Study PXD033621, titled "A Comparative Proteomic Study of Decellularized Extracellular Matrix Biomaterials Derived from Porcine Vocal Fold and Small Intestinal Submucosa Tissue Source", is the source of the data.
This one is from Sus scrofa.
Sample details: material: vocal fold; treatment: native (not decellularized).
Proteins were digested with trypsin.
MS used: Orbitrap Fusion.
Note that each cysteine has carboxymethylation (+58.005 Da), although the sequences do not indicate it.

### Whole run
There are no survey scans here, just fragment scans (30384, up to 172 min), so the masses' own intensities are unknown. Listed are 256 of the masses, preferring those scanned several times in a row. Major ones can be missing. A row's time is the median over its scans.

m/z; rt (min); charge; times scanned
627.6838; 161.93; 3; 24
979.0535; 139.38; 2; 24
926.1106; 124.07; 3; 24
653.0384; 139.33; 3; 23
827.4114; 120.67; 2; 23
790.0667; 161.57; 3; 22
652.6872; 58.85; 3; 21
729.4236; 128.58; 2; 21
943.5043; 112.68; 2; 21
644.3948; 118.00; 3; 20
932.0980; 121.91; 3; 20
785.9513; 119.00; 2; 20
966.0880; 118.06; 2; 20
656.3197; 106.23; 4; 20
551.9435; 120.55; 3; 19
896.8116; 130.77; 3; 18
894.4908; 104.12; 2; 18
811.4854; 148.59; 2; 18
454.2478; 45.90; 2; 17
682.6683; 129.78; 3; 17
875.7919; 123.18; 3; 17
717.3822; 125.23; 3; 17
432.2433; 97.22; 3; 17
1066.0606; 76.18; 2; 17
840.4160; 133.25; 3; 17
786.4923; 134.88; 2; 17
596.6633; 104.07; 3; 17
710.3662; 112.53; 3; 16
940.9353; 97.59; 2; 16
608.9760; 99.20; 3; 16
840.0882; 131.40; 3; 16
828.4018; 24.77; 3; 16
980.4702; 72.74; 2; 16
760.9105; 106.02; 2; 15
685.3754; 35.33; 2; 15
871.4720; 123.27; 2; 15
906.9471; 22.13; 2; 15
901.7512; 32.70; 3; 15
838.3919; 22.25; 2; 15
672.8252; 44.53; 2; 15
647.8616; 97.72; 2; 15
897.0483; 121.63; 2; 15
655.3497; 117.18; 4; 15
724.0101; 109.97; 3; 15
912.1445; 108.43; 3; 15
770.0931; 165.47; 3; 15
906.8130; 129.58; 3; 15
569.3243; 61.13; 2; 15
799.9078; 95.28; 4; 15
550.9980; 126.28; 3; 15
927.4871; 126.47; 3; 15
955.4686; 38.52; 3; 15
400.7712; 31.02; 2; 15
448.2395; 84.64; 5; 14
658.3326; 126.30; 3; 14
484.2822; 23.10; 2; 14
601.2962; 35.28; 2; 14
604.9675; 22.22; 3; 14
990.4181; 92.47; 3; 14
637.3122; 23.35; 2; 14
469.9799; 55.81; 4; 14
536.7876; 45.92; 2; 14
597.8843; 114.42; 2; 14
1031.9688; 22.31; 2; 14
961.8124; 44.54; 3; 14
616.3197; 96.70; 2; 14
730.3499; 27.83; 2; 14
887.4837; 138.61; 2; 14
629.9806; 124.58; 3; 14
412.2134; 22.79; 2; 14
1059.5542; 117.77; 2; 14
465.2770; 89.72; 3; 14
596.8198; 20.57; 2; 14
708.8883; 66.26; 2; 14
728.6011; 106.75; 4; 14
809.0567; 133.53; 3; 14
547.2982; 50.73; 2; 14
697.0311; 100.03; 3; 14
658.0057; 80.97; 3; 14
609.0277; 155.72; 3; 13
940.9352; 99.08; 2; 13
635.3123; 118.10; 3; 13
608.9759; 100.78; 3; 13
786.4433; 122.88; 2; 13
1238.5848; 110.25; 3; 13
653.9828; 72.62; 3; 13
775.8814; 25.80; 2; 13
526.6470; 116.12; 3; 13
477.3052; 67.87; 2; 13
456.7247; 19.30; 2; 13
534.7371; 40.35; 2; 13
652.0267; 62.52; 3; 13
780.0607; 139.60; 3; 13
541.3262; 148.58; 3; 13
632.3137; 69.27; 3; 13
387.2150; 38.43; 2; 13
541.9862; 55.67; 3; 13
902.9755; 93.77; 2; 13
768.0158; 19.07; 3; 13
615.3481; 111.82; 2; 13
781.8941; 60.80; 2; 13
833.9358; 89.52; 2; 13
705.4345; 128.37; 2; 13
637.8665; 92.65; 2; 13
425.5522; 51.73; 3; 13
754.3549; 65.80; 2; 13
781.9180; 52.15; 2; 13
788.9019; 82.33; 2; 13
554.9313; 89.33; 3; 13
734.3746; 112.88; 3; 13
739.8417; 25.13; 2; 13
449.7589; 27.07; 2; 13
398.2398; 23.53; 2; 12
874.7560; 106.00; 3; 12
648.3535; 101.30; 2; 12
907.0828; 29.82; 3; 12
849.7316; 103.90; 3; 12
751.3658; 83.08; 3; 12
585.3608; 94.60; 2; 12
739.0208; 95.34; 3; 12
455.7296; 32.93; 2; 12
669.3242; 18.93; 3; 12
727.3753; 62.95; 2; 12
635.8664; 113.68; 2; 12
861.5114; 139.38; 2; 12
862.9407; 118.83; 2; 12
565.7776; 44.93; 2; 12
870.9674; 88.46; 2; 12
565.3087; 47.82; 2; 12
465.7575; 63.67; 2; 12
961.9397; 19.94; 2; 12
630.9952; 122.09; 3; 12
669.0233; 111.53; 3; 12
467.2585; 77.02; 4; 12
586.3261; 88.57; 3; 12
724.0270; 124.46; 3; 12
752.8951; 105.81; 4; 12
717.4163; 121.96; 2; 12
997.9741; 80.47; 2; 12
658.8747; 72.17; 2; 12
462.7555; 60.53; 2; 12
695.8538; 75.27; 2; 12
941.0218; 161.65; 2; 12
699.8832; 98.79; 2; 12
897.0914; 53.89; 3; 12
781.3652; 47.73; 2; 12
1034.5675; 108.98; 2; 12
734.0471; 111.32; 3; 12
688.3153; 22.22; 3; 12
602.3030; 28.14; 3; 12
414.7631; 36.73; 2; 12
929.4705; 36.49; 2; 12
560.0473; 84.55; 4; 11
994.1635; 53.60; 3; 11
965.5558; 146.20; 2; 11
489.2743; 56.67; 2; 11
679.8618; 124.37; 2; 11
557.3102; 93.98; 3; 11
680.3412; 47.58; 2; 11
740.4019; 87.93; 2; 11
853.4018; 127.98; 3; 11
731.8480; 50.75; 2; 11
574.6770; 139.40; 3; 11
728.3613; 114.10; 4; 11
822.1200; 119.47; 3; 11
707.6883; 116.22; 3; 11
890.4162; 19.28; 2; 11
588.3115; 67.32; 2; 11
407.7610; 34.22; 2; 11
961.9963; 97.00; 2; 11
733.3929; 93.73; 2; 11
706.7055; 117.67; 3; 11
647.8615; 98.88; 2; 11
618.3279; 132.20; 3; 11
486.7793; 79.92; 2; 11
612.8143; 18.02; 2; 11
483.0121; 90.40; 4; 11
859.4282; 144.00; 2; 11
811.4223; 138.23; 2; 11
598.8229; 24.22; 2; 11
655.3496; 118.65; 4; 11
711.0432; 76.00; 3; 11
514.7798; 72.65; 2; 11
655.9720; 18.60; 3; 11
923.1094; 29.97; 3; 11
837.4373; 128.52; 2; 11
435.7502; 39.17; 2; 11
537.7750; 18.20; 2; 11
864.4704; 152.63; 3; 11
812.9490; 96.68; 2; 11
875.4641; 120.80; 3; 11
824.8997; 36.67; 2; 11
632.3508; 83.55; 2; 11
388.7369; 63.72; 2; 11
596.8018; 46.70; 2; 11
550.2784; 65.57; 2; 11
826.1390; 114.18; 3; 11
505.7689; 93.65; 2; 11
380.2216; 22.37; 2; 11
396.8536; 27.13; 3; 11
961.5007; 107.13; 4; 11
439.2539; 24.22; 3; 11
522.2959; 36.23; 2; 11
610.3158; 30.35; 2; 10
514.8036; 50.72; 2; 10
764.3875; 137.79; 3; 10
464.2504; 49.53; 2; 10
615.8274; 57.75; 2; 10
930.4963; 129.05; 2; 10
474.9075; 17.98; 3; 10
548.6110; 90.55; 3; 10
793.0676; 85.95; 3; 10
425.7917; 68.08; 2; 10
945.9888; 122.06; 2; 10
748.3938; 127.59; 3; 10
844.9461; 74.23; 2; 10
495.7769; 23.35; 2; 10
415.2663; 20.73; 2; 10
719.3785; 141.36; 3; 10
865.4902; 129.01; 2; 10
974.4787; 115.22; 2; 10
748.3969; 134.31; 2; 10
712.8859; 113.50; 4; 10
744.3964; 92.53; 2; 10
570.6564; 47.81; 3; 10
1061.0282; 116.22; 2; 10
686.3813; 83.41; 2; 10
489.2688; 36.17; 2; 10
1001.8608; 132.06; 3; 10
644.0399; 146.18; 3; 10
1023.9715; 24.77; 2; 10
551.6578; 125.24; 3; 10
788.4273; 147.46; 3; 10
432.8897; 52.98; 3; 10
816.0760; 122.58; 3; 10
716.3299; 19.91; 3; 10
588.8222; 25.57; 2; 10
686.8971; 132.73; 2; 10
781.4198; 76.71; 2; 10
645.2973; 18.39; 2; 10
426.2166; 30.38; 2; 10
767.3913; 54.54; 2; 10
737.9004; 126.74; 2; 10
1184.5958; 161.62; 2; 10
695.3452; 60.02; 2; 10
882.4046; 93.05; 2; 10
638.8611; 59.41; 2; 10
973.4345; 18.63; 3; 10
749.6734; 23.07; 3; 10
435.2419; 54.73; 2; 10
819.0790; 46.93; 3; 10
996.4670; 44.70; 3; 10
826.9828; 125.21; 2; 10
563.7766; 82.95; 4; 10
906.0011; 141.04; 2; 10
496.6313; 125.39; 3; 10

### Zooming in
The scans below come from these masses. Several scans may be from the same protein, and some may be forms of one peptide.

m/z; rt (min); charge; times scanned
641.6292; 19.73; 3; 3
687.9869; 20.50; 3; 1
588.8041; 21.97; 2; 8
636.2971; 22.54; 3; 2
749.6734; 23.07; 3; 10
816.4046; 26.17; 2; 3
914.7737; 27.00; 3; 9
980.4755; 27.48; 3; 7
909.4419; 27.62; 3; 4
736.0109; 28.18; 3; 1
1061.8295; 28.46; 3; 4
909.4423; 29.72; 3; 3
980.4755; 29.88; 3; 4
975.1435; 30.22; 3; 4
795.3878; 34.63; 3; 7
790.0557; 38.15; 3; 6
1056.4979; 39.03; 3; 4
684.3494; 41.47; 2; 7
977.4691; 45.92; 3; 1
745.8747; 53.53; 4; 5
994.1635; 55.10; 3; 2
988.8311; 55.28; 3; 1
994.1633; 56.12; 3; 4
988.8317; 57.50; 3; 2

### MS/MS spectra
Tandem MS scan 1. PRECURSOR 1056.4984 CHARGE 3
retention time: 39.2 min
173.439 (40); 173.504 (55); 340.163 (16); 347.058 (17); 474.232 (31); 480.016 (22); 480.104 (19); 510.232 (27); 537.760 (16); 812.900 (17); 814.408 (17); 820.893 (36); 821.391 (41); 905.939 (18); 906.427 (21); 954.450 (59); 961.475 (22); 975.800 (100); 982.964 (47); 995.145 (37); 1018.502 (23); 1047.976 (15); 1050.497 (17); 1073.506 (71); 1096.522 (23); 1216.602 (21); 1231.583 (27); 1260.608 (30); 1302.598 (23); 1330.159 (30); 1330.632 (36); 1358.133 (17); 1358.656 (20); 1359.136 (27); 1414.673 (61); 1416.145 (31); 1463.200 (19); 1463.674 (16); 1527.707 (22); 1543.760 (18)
Fragment annotation:
* 1073.506 = y10
* 1414.673 = y31++
* 954.450 = y20++
* 982.964 = y21++
* 821.391 = y17++ iso1
* 820.893 = y17++
* 474.232 = y4
* 1260.608 = b16
* 510.232 = b7
* 1231.583 = y12
* 1096.522 = b27++
* 1302.598 = y13
* 1527.707 = b19
* 1216.602 = y27++
* 1463.200 = y32++
* 905.939 = y19++
* 812.900 = b20++
* 1358.133 = y30++
* 1050.497 = precursor-H2O+++
* 340.163 = b5
* 1047.976 = b26++
Sequence: GGAGPP(+15.99)GPEGGKGPAGPP(+15.99)GPP(+15.99)GAAGTPGLQGM(+15.99)P(+15.99)GER
Match probability: 30%
Could also be: GGAGPP(+15.99)GPEGGKGPAGPP(+15.99)GP(+15.99)PGAAGTP(+15.99)GLQGMP(+15.99)GER (5%); anything else (65%)
Localization is not certain.

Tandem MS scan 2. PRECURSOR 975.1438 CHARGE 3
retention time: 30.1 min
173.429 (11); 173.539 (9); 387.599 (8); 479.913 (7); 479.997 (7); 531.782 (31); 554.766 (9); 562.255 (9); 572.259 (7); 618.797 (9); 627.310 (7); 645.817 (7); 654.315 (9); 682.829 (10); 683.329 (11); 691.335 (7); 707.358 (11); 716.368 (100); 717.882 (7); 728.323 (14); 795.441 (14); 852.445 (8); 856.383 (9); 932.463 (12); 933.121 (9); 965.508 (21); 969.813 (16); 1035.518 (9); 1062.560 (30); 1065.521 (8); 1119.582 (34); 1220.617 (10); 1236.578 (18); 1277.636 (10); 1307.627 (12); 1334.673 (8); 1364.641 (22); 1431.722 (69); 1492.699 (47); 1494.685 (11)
Fragment annotation:
* 716.368 = y16++
* 1431.722 = y16
* 1492.699 = b17
* 1119.582 = y12
* 531.782 = y11++
* 1062.560 = y11
* 1364.641 = b16
* 965.508 = y10
* 1236.578 = b14
* 795.441 = y8
* 1307.627 = b15
* 932.463 = y31+++
* 683.329 = b16++ iso1
* 707.358 = y16-H2O++
* 1220.617 = y13
* 682.829 = b16++
* 1277.636 = y14
* 562.255 = b13++
* 618.797 = b14++
* 654.315 = b15++
* 856.383 = b10
* 852.445 = y9
* 1334.673 = y15
Sequence: GAP(+15.99)GEKGEGGPP(+15.99)GIAGQPGGTGPP(+15.99)GPP(+15.99)GPQGVK
Match probability: 30%
Could also be: anything else (70%)

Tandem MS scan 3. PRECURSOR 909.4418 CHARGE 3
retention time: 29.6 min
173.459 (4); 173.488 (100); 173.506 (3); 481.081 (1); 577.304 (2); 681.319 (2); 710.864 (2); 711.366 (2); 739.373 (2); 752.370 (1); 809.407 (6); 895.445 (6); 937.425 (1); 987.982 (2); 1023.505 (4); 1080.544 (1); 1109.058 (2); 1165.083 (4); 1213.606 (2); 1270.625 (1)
Fragment annotation:
* 809.407 = y17-H2O++
* 895.445 = y19++
* 1165.083 = y25++
* 1023.505 = y22++
* 711.366 = y14++ iso1
* 710.864 = y14++
* 987.982 = y21++
* 1213.606 = y26++
* 577.304 = y11++
* 739.373 = y15++
* 681.319 = b8
* 937.425 = b11
* 1270.625 = y28++
Sequence: GEGGPP(+15.99)GIAGQPGGTGPP(+15.99)GPP(+15.99)GP(+15.99)QGVKGER
Match probability: 15%
Could also be: GEGGPP(+15.99)GIAGQPGGTGPP(+15.99)GP(+15.99)P(+15.99)GPQGVKGER (15%); anything else (70%)
Localization is not certain.

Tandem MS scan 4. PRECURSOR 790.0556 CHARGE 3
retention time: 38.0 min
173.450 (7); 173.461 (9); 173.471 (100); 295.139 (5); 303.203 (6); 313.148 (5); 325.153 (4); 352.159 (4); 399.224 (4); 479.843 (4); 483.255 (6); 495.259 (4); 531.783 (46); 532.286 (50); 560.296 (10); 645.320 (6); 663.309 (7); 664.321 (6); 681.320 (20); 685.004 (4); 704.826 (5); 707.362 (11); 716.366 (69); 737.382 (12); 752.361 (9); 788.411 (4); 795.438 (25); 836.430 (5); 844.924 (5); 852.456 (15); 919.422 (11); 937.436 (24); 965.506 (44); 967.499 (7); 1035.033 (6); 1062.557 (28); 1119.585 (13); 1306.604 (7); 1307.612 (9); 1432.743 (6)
Fragment annotation:
* 716.366 = y16++
* 532.286 = y11++ iso1
* 531.783 = y11++
* 965.506 = y10
* 1062.557 = y11
* 795.438 = y8
* 937.436 = b11
* 681.320 = b8
* 852.456 = y9
* 1119.585 = y12
* 919.422 = b11-H2O
* 707.362 = y16-H2O++
* 560.296 = y12++
* 1307.612 = b16 iso1
* 752.361 = b9
* 1306.604 = b16
* 663.309 = b8-H2O
* 483.255 = y10++
* 303.203 = y3
* 325.153 = GGPP(+15.99) internal
Sequence: GEGGPP(+15.99)GIAGQPGGTGPP(+15.99)GPP(+15.99)GPQGVK
Match probability: 35%
Could also be: anything else (65%)

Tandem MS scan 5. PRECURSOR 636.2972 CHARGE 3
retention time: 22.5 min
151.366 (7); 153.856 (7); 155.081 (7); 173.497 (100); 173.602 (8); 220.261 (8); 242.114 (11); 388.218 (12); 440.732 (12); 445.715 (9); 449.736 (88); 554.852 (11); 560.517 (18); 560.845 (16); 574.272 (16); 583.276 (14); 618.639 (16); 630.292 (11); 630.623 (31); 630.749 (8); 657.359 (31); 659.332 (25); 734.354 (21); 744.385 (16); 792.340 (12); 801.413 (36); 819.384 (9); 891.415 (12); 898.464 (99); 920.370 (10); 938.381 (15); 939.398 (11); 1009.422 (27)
Fragment annotation:
* 898.464 = y10
* 449.736 = y10++
* 801.413 = y9
* 657.359 = y7
* 630.623 = precursor-NH3+++
* 1009.422 = b12
* 734.354 = y17++
* 744.385 = y8
* 938.381 = b11
* 440.732 = y10-H2O++
* 388.218 = y4
* 630.292 = precursor-H2O+++
* 242.114 = a3
* 920.370 = b11-H2O
* 819.384 = y19++
* 155.081 = GP internal
Sequence: DGPP(+15.99)GPP(+15.99)GSSGAPGSP(+15.99)GVSGPK
Match probability: 35%
Could also be: anything else (65%)

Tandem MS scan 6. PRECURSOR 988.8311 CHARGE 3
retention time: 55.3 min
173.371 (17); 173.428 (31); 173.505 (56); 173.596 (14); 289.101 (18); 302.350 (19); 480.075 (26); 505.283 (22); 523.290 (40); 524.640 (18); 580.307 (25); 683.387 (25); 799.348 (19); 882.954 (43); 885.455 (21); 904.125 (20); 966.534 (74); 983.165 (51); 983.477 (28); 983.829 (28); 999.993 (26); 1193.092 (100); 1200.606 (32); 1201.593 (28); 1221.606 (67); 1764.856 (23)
Fragment annotation:
* 1193.092 = y26++
* 966.534 = y10
* 1221.606 = y27++
* 983.165 = precursor-NH3+++
* 882.954 = y19++
* 523.290 = b6
* 1200.606 = b14
* 999.993 = b23++
* 683.387 = y7
* 580.307 = b7
* 1764.856 = y19
* 505.283 = b6-H2O
Sequence: GPTGPIGPP(+15.99)GPAGQPGDKGESGAP(+15.99)GLP(+15.99)GIAGPR
Match probability: 30%
Could also be: anything else (70%)

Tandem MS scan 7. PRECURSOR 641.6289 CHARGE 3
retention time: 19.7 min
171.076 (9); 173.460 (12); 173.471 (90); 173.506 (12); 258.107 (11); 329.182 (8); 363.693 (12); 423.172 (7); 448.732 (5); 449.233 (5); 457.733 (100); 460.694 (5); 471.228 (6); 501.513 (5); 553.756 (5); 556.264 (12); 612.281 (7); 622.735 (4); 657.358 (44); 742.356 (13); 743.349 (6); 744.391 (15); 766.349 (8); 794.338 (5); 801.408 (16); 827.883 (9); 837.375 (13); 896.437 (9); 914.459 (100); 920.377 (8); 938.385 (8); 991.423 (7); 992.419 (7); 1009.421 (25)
Fragment annotation:
* 457.733 = y10++
* 914.459 = y10
* 657.358 = y7
* 1009.421 = b12
* 801.408 = y9
* 744.391 = y8
* 742.356 = y17++
* 363.693 = y8-H2O++
* 258.107 = P(+15.99)GS internal
* 171.076 = P(+15.99)G internal
* 920.377 = b11-H2O
* 938.385 = b11
* 329.182 = y7++
* 992.419 = b12-H2O iso1
* 991.423 = b12-H2O
* 449.233 = y10-H2O++ iso1
* 794.338 = b9
* 448.732 = y10-H2O++
Sequence: DGPP(+15.99)GPP(+15.99)GSSGAP(+15.99)GSP(+15.99)GVSGPK
Match probability: 30%
Could also be: anything else (70%)

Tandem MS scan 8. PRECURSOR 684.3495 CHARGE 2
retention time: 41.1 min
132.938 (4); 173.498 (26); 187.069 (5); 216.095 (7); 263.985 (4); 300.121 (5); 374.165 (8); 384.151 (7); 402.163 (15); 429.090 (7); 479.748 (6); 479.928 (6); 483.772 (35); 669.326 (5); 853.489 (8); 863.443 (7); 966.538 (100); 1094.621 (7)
Fragment annotation:
* 966.538 = y10
* 483.772 = y10++
* 402.163 = b5
* 853.489 = y9
* 374.165 = a5
* 384.151 = b5-H2O
* 187.069 = b2
Sequence: GESGAP(+15.99)GLP(+15.99)GIAGPR
Match probability: 35%
Could also be: anything else (65%)

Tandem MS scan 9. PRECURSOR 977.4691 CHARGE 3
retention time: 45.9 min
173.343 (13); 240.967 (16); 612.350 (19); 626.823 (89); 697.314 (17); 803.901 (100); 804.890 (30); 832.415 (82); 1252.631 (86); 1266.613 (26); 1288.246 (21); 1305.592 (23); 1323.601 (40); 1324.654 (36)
Fragment annotation: none
Sequence: no confident match

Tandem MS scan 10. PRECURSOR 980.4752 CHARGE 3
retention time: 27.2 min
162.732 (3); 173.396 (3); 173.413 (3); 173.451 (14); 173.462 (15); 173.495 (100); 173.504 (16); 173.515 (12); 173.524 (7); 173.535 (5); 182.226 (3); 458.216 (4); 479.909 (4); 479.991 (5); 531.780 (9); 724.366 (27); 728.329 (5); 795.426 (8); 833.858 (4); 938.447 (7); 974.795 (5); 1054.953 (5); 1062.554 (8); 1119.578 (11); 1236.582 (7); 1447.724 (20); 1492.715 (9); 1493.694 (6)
Fragment annotation:
* 724.366 = y16++
* 1447.724 = y16
* 1119.578 = y12
* 1492.715 = b17
* 531.780 = y11++
* 795.426 = y8
* 1062.554 = y11
* 1236.582 = b14
* 974.795 = precursor-NH3+++
Sequence: GAP(+15.99)GEKGEGGPP(+15.99)GIAGQP(+15.99)GGTGPP(+15.99)GPP(+15.99)GPQGVK
Match probability: 30%
Could also be: anything else (70%)

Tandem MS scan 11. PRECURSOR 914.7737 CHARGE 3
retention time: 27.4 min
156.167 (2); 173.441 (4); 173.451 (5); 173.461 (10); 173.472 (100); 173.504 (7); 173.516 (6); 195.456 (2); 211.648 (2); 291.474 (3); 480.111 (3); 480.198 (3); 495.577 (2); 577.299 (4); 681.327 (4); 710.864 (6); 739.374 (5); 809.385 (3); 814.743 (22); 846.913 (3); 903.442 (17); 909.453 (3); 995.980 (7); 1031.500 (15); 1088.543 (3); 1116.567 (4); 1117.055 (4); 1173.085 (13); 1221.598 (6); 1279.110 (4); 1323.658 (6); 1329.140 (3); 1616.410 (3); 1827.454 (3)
Fragment annotation:
* 903.442 = y19++
* 1031.500 = y22++
* 1173.085 = y25++
* 995.980 = y21++
* 1323.658 = y13
* 1221.598 = y26++
* 710.864 = y14++
* 739.374 = y15++
* 577.299 = y11++
* 681.327 = b8
* 1116.567 = y24++
* 809.385 = b10
* 846.913 = y18++
Sequence: GEGGPP(+15.99)GIAGQP(+15.99)GGTGPP(+15.99)GPP(+15.99)GP(+15.99)QGVKGER
Match probability: 20%
Could also be: GEGGPP(+15.99)GIAGQP(+15.99)GGTGPP(+15.99)GP(+15.99)P(+15.99)GPQGVKGER (20%); anything else (60%)
Localization is not certain.

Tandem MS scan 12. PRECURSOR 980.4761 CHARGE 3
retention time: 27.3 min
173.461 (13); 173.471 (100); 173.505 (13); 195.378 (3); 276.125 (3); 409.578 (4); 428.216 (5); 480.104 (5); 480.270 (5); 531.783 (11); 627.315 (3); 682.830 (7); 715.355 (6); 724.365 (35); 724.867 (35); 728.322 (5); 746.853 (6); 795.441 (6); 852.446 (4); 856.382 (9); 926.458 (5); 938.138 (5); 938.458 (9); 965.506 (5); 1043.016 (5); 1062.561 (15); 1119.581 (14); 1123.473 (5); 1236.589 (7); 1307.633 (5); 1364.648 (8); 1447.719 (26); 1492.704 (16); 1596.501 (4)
Fragment annotation:
* 724.867 = y16++ iso1
* 724.365 = y16++
* 1447.719 = y16
* 1492.704 = b17
* 1062.561 = y11
* 1119.581 = y12
* 531.783 = y11++
* 856.382 = b10
* 1364.648 = b16
* 1236.589 = b14
* 682.830 = b16++
* 715.355 = y16-H2O++
* 746.853 = b17++
* 795.441 = y8
* 965.506 = y10
* 1307.633 = b15
* 428.216 = P(+15.99)GEK internal
Sequence: GAP(+15.99)GEKGEGGPP(+15.99)GIAGQP(+15.99)GGTGPP(+15.99)GPP(+15.99)GPQGVK
Match probability: 30%
Could also be: anything else (70%)

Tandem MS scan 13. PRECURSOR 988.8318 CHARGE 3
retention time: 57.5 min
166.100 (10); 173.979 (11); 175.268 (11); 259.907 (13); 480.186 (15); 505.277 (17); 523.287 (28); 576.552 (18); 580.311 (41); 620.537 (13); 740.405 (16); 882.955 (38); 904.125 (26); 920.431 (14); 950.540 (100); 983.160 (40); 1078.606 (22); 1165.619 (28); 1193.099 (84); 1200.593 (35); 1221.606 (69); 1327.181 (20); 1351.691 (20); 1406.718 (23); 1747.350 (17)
Fragment annotation:
* 950.540 = y10
* 1193.099 = y26++
* 1221.606 = y27++
* 580.311 = b7
* 983.160 = precursor-NH3+++
* 882.955 = y19++
* 1200.593 = b14
* 523.287 = b6
* 1165.619 = y13
* 1078.606 = y12
* 1351.691 = y15
* 505.277 = b6-H2O
* 740.405 = y16++
Sequence: GPTGPIGPP(+15.99)GPAGQP(+15.99)GDKGESGAP(+15.99)GLPGIAGPR
Match probability: 15%
Could also be: GPTGPIGPP(+15.99)GPAGQP(+15.99)GDKGESGAPGLP(+15.99)GIAGPR (15%); anything else (70%)
Localization is not certain.

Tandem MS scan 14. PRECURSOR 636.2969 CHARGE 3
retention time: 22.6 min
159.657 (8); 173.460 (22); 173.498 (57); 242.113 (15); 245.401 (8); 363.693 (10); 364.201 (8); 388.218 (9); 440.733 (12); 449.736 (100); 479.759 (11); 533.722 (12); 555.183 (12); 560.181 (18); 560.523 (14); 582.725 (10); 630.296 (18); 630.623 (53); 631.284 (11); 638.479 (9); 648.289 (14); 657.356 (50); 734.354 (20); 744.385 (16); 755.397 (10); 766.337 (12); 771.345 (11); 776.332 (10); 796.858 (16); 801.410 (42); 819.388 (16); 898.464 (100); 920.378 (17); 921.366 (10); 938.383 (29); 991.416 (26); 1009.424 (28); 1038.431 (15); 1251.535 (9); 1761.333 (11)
Fragment annotation:
* 449.736 = y10++
* 898.464 = y10
* 630.623 = precursor-NH3+++
* 657.356 = y7
* 801.410 = y9
* 938.383 = b11
* 1009.424 = b12
* 991.416 = b12-H2O
* 734.354 = y17++
* 630.296 = precursor-H2O+++
* 920.378 = b11-H2O
* 744.385 = y8
* 819.388 = y19++
* 242.113 = a3
* 440.733 = y10-H2O++
* 363.693 = y8-H2O++
* 776.332 = b9-H2O
* 388.218 = y4
Sequence: DGPP(+15.99)GPP(+15.99)GSSGAPGSP(+15.99)GVSGPK
Match probability: 35%
Could also be: anything else (65%)

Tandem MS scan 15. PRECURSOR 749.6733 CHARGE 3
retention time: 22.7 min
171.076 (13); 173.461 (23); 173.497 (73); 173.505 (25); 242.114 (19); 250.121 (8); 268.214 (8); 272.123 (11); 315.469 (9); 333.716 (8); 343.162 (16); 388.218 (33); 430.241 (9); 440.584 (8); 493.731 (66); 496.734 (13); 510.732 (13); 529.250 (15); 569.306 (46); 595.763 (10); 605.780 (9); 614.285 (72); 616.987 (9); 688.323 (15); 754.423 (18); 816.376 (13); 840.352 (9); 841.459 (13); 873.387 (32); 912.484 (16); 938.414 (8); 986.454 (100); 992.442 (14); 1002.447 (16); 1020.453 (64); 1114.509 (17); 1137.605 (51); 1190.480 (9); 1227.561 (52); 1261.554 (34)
Fragment annotation:
* 986.454 = y10
* 614.285 = y13++
* 493.731 = y10++
* 1020.453 = b11
* 1227.561 = y13
* 1261.554 = b14
* 388.218 = y4
* 873.387 = b10
* 242.114 = P(+15.99)GA internal
* 1114.509 = y12
* 1002.447 = b11-H2O
* 688.323 = y7
* 529.250 = y11++
* 510.732 = b11++
* 171.076 = P(+15.99)G internal
* 595.763 = b13++
Sequence: GEHGPP(+15.99)GPAGFP(+15.99)GAP(+15.99)GQNGEP(+15.99)GAK
Match probability: 35%
Could also be: anything else (65%)

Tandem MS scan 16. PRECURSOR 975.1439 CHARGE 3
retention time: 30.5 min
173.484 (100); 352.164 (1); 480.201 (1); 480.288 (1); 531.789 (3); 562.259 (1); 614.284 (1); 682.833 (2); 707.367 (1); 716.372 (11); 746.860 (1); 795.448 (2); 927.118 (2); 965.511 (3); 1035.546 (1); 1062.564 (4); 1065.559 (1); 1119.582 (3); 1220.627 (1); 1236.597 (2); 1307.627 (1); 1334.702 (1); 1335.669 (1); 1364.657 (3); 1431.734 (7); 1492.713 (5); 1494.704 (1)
Fragment annotation:
* 716.372 = y16++
* 1431.734 = y16
* 1492.713 = b17
* 1062.564 = y11
* 1119.582 = y12
* 531.789 = y11++
* 1364.657 = b16
* 965.511 = y10
* 1236.597 = b14
* 682.833 = b16++
* 795.448 = y8
* 707.367 = y16-H2O++
* 1307.627 = b15
* 1220.627 = y13
* 562.259 = b13++
* 614.284 = P(+15.99)GEKGE internal
* 746.860 = b17++
Sequence: GAP(+15.99)GEKGEGGPP(+15.99)GIAGQPGGTGPP(+15.99)GPP(+15.99)GPQGVK
Match probability: 30%
Could also be: anything else (70%)

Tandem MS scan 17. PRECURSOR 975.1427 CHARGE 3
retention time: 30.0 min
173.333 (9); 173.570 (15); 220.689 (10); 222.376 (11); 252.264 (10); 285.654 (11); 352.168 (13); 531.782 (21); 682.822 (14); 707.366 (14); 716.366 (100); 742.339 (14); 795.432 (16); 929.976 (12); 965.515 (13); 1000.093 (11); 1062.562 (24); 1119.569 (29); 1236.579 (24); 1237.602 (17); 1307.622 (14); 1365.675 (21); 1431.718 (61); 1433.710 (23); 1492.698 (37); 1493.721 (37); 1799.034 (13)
Fragment annotation:
* 716.366 = y16++
* 1431.718 = y16
* 1492.698 = b17
* 1119.569 = y12
* 1236.579 = b14
* 1062.562 = y11
* 1433.710 = y32++
* 531.782 = y11++
* 795.432 = y8
* 707.366 = y16-H2O++
* 1307.622 = b15
* 682.822 = b16++
* 742.339 = b8
* 965.515 = y10
Sequence: GAP(+15.99)GEKGEGGPP(+15.99)GIAGQPGGTGPP(+15.99)GPP(+15.99)GPQGVK
Match probability: 30%
Could also be: anything else (70%)

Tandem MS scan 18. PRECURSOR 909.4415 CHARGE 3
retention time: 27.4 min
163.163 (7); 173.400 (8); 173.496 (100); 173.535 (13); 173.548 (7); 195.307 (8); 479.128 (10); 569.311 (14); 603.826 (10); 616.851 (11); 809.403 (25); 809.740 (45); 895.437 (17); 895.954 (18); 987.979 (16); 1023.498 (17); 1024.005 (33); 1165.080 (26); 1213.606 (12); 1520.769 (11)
Fragment annotation:
* 1024.005 = y22++ iso1
* 1165.080 = y25++
* 1023.498 = y22++
* 895.437 = y19++
* 987.979 = y21++
* 569.311 = y11++
* 1213.606 = y26++
Sequence: GEGGPP(+15.99)GIAGQP(+15.99)GGTGPP(+15.99)GPP(+15.99)GPQGVKGER
Match probability: 30%
Could also be: anything else (70%)

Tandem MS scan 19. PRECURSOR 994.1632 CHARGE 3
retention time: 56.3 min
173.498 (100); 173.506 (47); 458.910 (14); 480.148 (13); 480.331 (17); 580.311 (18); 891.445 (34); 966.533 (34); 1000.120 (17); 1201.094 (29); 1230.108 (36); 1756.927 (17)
Fragment annotation:
* 966.533 = y10
* 1201.094 = y26++
* 580.311 = b7
Sequence: GPTGPIGPP(+15.99)GPAGQP(+15.99)GDKGESGAP(+15.99)GLP(+15.99)GIAGPR
Match probability: 25%
Could also be: anything else (75%)

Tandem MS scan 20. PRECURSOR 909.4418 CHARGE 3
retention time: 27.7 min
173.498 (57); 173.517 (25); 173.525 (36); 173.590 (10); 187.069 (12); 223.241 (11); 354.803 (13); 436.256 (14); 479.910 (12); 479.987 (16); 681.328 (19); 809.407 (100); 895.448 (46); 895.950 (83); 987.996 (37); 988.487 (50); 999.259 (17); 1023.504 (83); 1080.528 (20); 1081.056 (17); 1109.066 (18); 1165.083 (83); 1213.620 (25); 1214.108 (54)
Fragment annotation: none
Sequence: not identified

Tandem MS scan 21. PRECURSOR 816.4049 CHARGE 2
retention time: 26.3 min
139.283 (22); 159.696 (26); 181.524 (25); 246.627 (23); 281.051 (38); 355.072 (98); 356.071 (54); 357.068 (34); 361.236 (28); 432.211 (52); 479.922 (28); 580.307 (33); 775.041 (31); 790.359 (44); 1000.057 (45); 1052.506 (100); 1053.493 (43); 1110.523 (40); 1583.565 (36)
Fragment annotation:
* 1052.506 = y11
* 432.211 = y4
* 580.307 = b7
Sequence: GPTGPIGPP(+15.99)GPAGQP(+15.99)GDK
Match probability: 35%
Could also be: anything else (65%)

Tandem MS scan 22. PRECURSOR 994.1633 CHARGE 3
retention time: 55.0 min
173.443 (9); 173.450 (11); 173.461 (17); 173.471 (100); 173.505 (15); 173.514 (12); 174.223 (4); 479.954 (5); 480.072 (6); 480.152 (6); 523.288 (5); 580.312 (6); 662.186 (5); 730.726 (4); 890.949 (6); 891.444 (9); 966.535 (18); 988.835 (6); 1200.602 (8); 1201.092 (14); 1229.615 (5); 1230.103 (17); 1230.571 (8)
Fragment annotation:
* 966.535 = y10
* 1201.092 = y26++
* 891.444 = y19++ iso1
* 1200.602 = b14
* 580.312 = b7
* 890.949 = y19++
* 1229.615 = y27++
* 523.288 = b6
Sequence: GPTGPIGPP(+15.99)GPAGQP(+15.99)GDKGESGAP(+15.99)GLP(+15.99)GIAGPR
Match probability: 30%
Could also be: anything else (70%)

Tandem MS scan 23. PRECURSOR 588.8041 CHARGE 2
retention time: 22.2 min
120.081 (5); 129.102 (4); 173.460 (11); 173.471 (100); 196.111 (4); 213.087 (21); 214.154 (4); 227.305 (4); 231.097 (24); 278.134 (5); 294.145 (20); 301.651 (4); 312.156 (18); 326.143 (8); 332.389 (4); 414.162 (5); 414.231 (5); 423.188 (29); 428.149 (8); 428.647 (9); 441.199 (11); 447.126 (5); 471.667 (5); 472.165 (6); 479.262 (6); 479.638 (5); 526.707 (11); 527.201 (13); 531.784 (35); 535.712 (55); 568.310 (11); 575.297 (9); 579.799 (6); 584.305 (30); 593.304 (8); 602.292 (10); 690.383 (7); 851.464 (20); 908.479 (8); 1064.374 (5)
Fragment annotation:
* 531.784 = y12++
* 584.305 = y6
* 851.464 = y9
* 575.297 = b8-H2O
* 326.143 = b5
* 908.479 = y10
* 593.304 = b8
* 579.799 = precursor-H2O++
* 479.262 = PGGPGL internal
* 414.231 = y4
* 129.102 = y1-H2O
Sequence: GGPGGPGLP(+15.99)GPP(+15.99)GK
Match probability: 35%
Could also be: anything else (65%)

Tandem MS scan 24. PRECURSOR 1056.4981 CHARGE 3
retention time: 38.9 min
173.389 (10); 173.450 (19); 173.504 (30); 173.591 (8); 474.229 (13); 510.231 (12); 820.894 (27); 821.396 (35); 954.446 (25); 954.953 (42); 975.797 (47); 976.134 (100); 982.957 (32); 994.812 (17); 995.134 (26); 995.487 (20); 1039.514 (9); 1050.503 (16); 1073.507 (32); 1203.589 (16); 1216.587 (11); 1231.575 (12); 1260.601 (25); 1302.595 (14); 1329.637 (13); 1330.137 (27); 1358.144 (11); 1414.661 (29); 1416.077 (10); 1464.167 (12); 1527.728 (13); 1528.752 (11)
Fragment annotation:
* 954.953 = y20++ iso1
* 821.396 = b20++ iso1
* 1073.507 = y10
* 982.957 = y21++
* 1414.661 = y31++
* 820.894 = b20++
* 1330.137 = y29++ iso1
* 954.446 = y20++
* 1260.601 = b16
* 994.812 = y33+++
* 1203.589 = b15
* 1050.503 = precursor-H2O+++
* 1302.595 = y13
* 1329.637 = y29++
* 1527.728 = b19
* 474.229 = y4
* 510.231 = b7
* 1231.575 = y12
* 1216.587 = y27++
* 1358.144 = y30++
Sequence: GGAGPP(+15.99)GPEGGKGPAGPP(+15.99)GP(+15.99)PGAAGTPGLQGM(+15.99)P(+15.99)GER
Match probability: 15%
Could also be: GGAGPP(+15.99)GPEGGKGPAGP(+15.99)P(+15.99)GPPGAAGTPGLQGM(+15.99)P(+15.99)GER (10%); GGAGPP(+15.99)GPEGGKGPAGP(+15.99)PGPP(+15.99)GAAGTPGLQGM(+15.99)P(+15.99)GER (5%); GGAGPP(+15.99)GPEGGKGPAGP(+15.99)PGP(+15.99)PGAAGTP(+15.99)GLQGMP(+15.99)GER (5%); anything else (65%)
Localization is not certain.

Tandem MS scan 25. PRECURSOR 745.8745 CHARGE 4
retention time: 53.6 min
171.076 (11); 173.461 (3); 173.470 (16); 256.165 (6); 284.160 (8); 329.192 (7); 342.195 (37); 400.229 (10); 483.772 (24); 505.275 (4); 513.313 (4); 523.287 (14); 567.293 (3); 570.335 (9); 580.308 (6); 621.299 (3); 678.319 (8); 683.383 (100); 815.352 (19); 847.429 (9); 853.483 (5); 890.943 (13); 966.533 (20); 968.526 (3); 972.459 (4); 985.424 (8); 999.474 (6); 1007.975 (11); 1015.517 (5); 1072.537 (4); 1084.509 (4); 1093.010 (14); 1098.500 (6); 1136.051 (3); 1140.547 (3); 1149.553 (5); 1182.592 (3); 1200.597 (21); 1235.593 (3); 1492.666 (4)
Fragment annotation:
* 683.383 = y7
* 342.195 = y7++
* 483.772 = y10++
* 1200.597 = b14
* 966.533 = y10
* 523.287 = b6
* 1093.010 = b25++
* 890.943 = y19++
* 1007.975 = b23++
* 171.076 = P(+15.99)G internal
* 400.229 = y4
* 847.429 = b10
* 570.335 = y6
* 284.160 = P(+15.99)GL internal
* 329.192 = y3
* 580.308 = b7
* 1149.553 = b26++
* 1015.517 = b12
* 853.483 = y9
* 505.275 = b6-H2O
* 1072.537 = b13
* 972.459 = b22++
* 513.313 = y5
* 1182.592 = b14-H2O
* 1140.547 = b26-H2O++
Sequence: GPTGPIGPP(+15.99)GPAGQP(+15.99)GDKGESGAP(+15.99)GLP(+15.99)GIAGPR
Match probability: 35%
Could also be: anything else (65%)

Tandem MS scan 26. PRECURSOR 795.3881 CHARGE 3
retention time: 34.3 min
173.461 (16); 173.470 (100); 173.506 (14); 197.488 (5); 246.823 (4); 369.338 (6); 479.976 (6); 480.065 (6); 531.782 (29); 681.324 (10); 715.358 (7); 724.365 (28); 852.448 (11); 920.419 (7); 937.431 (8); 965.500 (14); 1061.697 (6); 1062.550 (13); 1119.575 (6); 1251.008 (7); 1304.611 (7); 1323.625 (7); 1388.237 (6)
Fragment annotation:
* 531.782 = y11++
* 724.365 = y16++
* 965.500 = y10
* 1062.550 = y11
* 852.448 = y9
* 681.324 = b8
* 937.431 = b11
* 715.358 = y16-H2O++
* 920.419 = b11-NH3
* 1119.575 = y12
Sequence: GEGGPP(+15.99)GIAGQP(+15.99)GGTGPP(+15.99)GPP(+15.99)GPQGVK
Match probability: 30%
Could also be: anything else (70%)

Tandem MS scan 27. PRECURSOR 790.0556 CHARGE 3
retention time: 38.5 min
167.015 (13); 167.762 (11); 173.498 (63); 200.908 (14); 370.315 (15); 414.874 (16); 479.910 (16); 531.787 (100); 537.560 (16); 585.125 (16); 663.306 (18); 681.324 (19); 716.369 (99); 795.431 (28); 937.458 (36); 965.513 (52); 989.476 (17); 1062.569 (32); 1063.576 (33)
Fragment annotation:
* 531.787 = y11++
* 716.369 = y16++
* 965.513 = y10
* 1063.576 = y11 iso1
* 1062.569 = y11
* 681.324 = b8
Sequence: GEGGPP(+15.99)GIAGQPGGTGPP(+15.99)GPP(+15.99)GPQGVK
Match probability: 30%
Could also be: anything else (70%)

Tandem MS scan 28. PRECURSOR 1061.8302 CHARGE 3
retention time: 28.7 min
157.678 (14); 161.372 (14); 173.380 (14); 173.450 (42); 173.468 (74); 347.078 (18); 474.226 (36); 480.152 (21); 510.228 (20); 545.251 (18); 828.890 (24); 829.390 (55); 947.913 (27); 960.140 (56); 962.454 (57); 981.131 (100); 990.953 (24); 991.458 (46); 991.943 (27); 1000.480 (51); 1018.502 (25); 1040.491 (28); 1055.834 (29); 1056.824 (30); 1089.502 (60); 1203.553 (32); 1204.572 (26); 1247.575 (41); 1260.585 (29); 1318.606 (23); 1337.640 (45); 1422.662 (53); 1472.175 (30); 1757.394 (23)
Fragment annotation:
* 1089.502 = y10
* 962.454 = y20++
* 1422.662 = y31++
* 991.458 = y21++ iso1
* 1337.640 = y29++
* 1247.575 = y12
* 474.226 = y4
* 1203.553 = b15
* 1055.834 = precursor-H2O+++
* 1260.585 = b16
* 1040.491 = precursor-CH4SO+++
* 828.890 = y17++
* 990.953 = y21++
* 1318.606 = y13
* 510.228 = b7
* 545.251 = y10++
Sequence: GGAGPP(+15.99)GPEGGKGPAGP(+15.99)PGPP(+15.99)GAAGTP(+15.99)GLQGM(+15.99)P(+15.99)GER
Match probability: 15%
Could also be: GGAGPP(+15.99)GPEGGKGPAGPP(+15.99)GP(+15.99)PGAAGTP(+15.99)GLQGM(+15.99)P(+15.99)GER (15%); anything else (70%)
Localization is not certain.

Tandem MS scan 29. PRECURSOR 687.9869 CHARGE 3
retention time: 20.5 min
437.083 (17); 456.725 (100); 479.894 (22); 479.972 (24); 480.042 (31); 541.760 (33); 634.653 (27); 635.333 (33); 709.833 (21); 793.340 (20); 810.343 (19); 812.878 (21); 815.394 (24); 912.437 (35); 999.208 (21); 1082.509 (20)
Fragment annotation:
* 456.725 = y10++
* 912.437 = y10
* 541.760 = y12++
* 815.394 = y9
* 812.878 = y18++
* 1082.509 = y12
Sequence: GLP(+15.99)GPP(+15.99)GSNGNP(+15.99)GPP(+15.99)GSSGPP(+15.99)GK
Match probability: 30%
Could also be: anything else (70%)

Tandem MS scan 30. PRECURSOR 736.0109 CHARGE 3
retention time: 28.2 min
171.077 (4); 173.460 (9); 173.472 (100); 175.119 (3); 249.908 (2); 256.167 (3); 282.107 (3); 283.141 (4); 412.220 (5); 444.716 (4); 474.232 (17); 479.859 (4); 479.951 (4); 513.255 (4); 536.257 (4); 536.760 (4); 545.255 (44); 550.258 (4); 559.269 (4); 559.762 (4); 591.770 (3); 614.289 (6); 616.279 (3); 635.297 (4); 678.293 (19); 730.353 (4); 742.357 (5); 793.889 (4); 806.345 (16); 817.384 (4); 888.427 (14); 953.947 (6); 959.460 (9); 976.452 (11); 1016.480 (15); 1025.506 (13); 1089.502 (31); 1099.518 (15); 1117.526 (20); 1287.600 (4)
Fragment annotation:
* 545.255 = y10++
* 1089.502 = y10
* 1117.526 = b14
* 678.293 = y6
* 474.232 = y4
* 806.345 = y7
* 1016.480 = b13
* 1099.518 = b14-H2O
* 888.427 = b11
* 1025.506 = y10-CH4SO
* 976.452 = y9
* 959.460 = b12
* 953.947 = y20-NH3++
* 614.289 = y6-CH4SO
* 742.357 = b9-H2O
* 412.220 = P(+15.99)GLQ internal
* 536.760 = y10-H2O++ iso1
* 171.077 = P(+15.99)G internal
* 1287.600 = b16
* 513.255 = y10-CH4SO++
* 550.258 = b7
* 536.257 = y10-H2O++
* 817.384 = b10
* 283.141 = b4
* 175.119 = y1
* 616.279 = P(+15.99)GLQGM(+15.99) internal
Sequence: GPAGPP(+15.99)GPP(+15.99)GAAGTP(+15.99)GLQGM(+15.99)P(+15.99)GER
Match probability: 60%
Could also be: GP(+15.99)AGPPGPP(+15.99)GAAGTP(+15.99)GLQGM(+15.99)P(+15.99)GER (5%); anything else (35%)
Localization is not certain.

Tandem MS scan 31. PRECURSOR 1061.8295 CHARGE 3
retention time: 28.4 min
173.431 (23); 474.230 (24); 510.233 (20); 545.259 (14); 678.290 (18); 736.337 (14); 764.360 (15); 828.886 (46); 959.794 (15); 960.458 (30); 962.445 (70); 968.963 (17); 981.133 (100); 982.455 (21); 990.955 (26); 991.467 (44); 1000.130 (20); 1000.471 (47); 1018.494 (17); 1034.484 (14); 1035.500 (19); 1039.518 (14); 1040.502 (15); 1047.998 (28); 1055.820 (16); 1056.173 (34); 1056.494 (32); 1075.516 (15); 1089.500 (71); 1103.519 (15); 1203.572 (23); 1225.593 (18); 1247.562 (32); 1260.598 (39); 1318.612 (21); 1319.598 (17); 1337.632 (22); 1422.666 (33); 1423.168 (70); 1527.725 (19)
Fragment annotation:
* 1089.500 = y10
* 962.445 = y20++
* 1423.168 = y31++ iso1
* 828.886 = y17++
* 1260.598 = b16
* 1056.173 = precursor-NH3+++
* 1422.666 = y31++
* 1247.562 = y12
* 960.458 = b12-H2O
* 1047.998 = b26++
* 990.955 = y21++
* 474.230 = y4
* 1203.572 = b15
* 1337.632 = y29++
* 1318.612 = y13
* 982.455 = y21-NH3++
* 510.233 = b7
* 1527.725 = b19
* 1035.500 = b13
* 678.290 = y6
* 968.963 = b24++
* 1055.820 = precursor-H2O+++
* 764.360 = b19++
* 1103.519 = y24++
* 1040.502 = precursor-CH4SO+++
* 736.337 = b9
* 545.259 = y10++
Sequence: GGAGPP(+15.99)GPEGGKGPAGPP(+15.99)GPP(+15.99)GAAGTP(+15.99)GLQGM(+15.99)P(+15.99)GER
Match probability: 35%
Could also be: anything else (65%)

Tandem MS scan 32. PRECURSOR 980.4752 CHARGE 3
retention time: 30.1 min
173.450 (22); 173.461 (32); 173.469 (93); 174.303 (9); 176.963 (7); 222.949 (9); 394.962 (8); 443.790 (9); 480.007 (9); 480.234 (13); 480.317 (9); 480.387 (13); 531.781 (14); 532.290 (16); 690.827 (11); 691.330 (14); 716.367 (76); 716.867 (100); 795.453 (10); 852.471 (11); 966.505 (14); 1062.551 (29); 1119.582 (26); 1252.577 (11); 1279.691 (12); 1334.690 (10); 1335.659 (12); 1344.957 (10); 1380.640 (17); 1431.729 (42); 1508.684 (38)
Fragment annotation:
* 716.867 = y16++ iso1
* 716.367 = y16++
* 1431.729 = y16
* 1508.684 = b17
* 1062.551 = y11
* 1119.582 = y12
* 1380.640 = b16
* 531.781 = y11++
* 691.330 = b16++ iso1
* 1252.577 = b14
* 690.827 = b16++
* 852.471 = y9
* 1334.690 = y15
Sequence: GAP(+15.99)GEKGEGGP(+15.99)P(+15.99)GIAGQPGGTGPP(+15.99)GPP(+15.99)GPQGVK
Match probability: 30%
Could also be: anything else (70%)

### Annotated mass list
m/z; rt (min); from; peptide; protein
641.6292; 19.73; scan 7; DGPP(+15.99)GPP(+15.99)GSSGAP(+15.99)GSP(+15.99)GVSGPK (only a guess); COL3A1, if the peptide is right
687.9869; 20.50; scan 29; GLP(+15.99)GPP(+15.99)GSNGNP(+15.99)GPP(+15.99)GSSGPP(+15.99)GK (only a guess); COL3A1, if the peptide is right
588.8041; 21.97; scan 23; GGPGGPGLP(+15.99)GPP(+15.99)GK (only a guess); COL3A1, if the peptide is right
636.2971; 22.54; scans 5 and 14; DGPP(+15.99)GPP(+15.99)GSSGAPGSP(+15.99)GVSGPK (only a guess); COL3A1, if the peptide is right
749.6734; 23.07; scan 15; GEHGPP(+15.99)GPAGFP(+15.99)GAP(+15.99)GQNGEP(+15.99)GAK (only a guess); COL3A1, if the peptide is right
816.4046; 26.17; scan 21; GPTGPIGPP(+15.99)GPAGQP(+15.99)GDK (only a guess); COL3A1, if the peptide is right
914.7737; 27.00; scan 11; GEGGPP(+15.99)GIAGQP(+15.99)GGTGPP(+15.99)GPP(+15.99)GP(+15.99)QGVKGER (only a guess); COL3A1, if the peptide is right
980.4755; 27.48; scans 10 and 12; GAP(+15.99)GEKGEGGPP(+15.99)GIAGQP(+15.99)GGTGPP(+15.99)GPP(+15.99)GPQGVK (only a guess); COL3A1, if the peptide is right
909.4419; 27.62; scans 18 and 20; GEGGPP(+15.99)GIAGQP(+15.99)GGTGPP(+15.99)GPP(+15.99)GPQGVKGER (only a guess); COL3A1, if the peptide is right
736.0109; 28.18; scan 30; GPAGPP(+15.99)GPP(+15.99)GAAGTP(+15.99)GLQGM(+15.99)P(+15.99)GER (uncertain); COL3A1, if the peptide is right
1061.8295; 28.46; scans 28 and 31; GGAGPP(+15.99)GPEGGKGPAGPP(+15.99)GPP(+15.99)GAAGTP(+15.99)GLQGM(+15.99)P(+15.99)GER (only a guess); COL3A1, if the peptide is right
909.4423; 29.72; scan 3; GEGGPP(+15.99)GIAGQPGGTGPP(+15.99)GPP(+15.99)GP(+15.99)QGVKGER (only a guess); COL3A1, if the peptide is right
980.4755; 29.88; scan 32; GAP(+15.99)GEKGEGGP(+15.99)P(+15.99)GIAGQPGGTGPP(+15.99)GPP(+15.99)GPQGVK (only a guess); COL3A1, if the peptide is right
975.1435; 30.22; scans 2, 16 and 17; GAP(+15.99)GEKGEGGPP(+15.99)GIAGQPGGTGPP(+15.99)GPP(+15.99)GPQGVK (only a guess); COL3A1, if the peptide is right
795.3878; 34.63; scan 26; GEGGPP(+15.99)GIAGQP(+15.99)GGTGPP(+15.99)GPP(+15.99)GPQGVK (only a guess); COL3A1, if the peptide is right
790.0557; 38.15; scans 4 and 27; GEGGPP(+15.99)GIAGQPGGTGPP(+15.99)GPP(+15.99)GPQGVK (only a guess); COL3A1, if the peptide is right
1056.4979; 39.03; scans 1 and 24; GGAGPP(+15.99)GPEGGKGPAGPP(+15.99)GPP(+15.99)GAAGTPGLQGM(+15.99)P(+15.99)GER (only a guess); COL3A1, if the peptide is right
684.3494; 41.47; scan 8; GESGAP(+15.99)GLP(+15.99)GIAGPR (only a guess); COL3A1, if the peptide is right
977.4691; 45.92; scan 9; no label; -
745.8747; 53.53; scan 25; GPTGPIGPP(+15.99)GPAGQP(+15.99)GDKGESGAP(+15.99)GLP(+15.99)GIAGPR (only a guess); COL3A1, if the peptide is right
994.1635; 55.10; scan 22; GPTGPIGPP(+15.99)GPAGQP(+15.99)GDKGESGAP(+15.99)GLP(+15.99)GIAGPR (only a guess); COL3A1, if the peptide is right
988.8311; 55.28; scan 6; GPTGPIGPP(+15.99)GPAGQPGDKGESGAP(+15.99)GLP(+15.99)GIAGPR (only a guess); COL3A1, if the peptide is right
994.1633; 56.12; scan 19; GPTGPIGPP(+15.99)GPAGQP(+15.99)GDKGESGAP(+15.99)GLP(+15.99)GIAGPR (only a guess); COL3A1, if the peptide is right
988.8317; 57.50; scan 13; GPTGPIGPP(+15.99)GPAGQP(+15.99)GDKGESGAP(+15.99)GLPGIAGPR (only a guess); COL3A1, if the peptide is right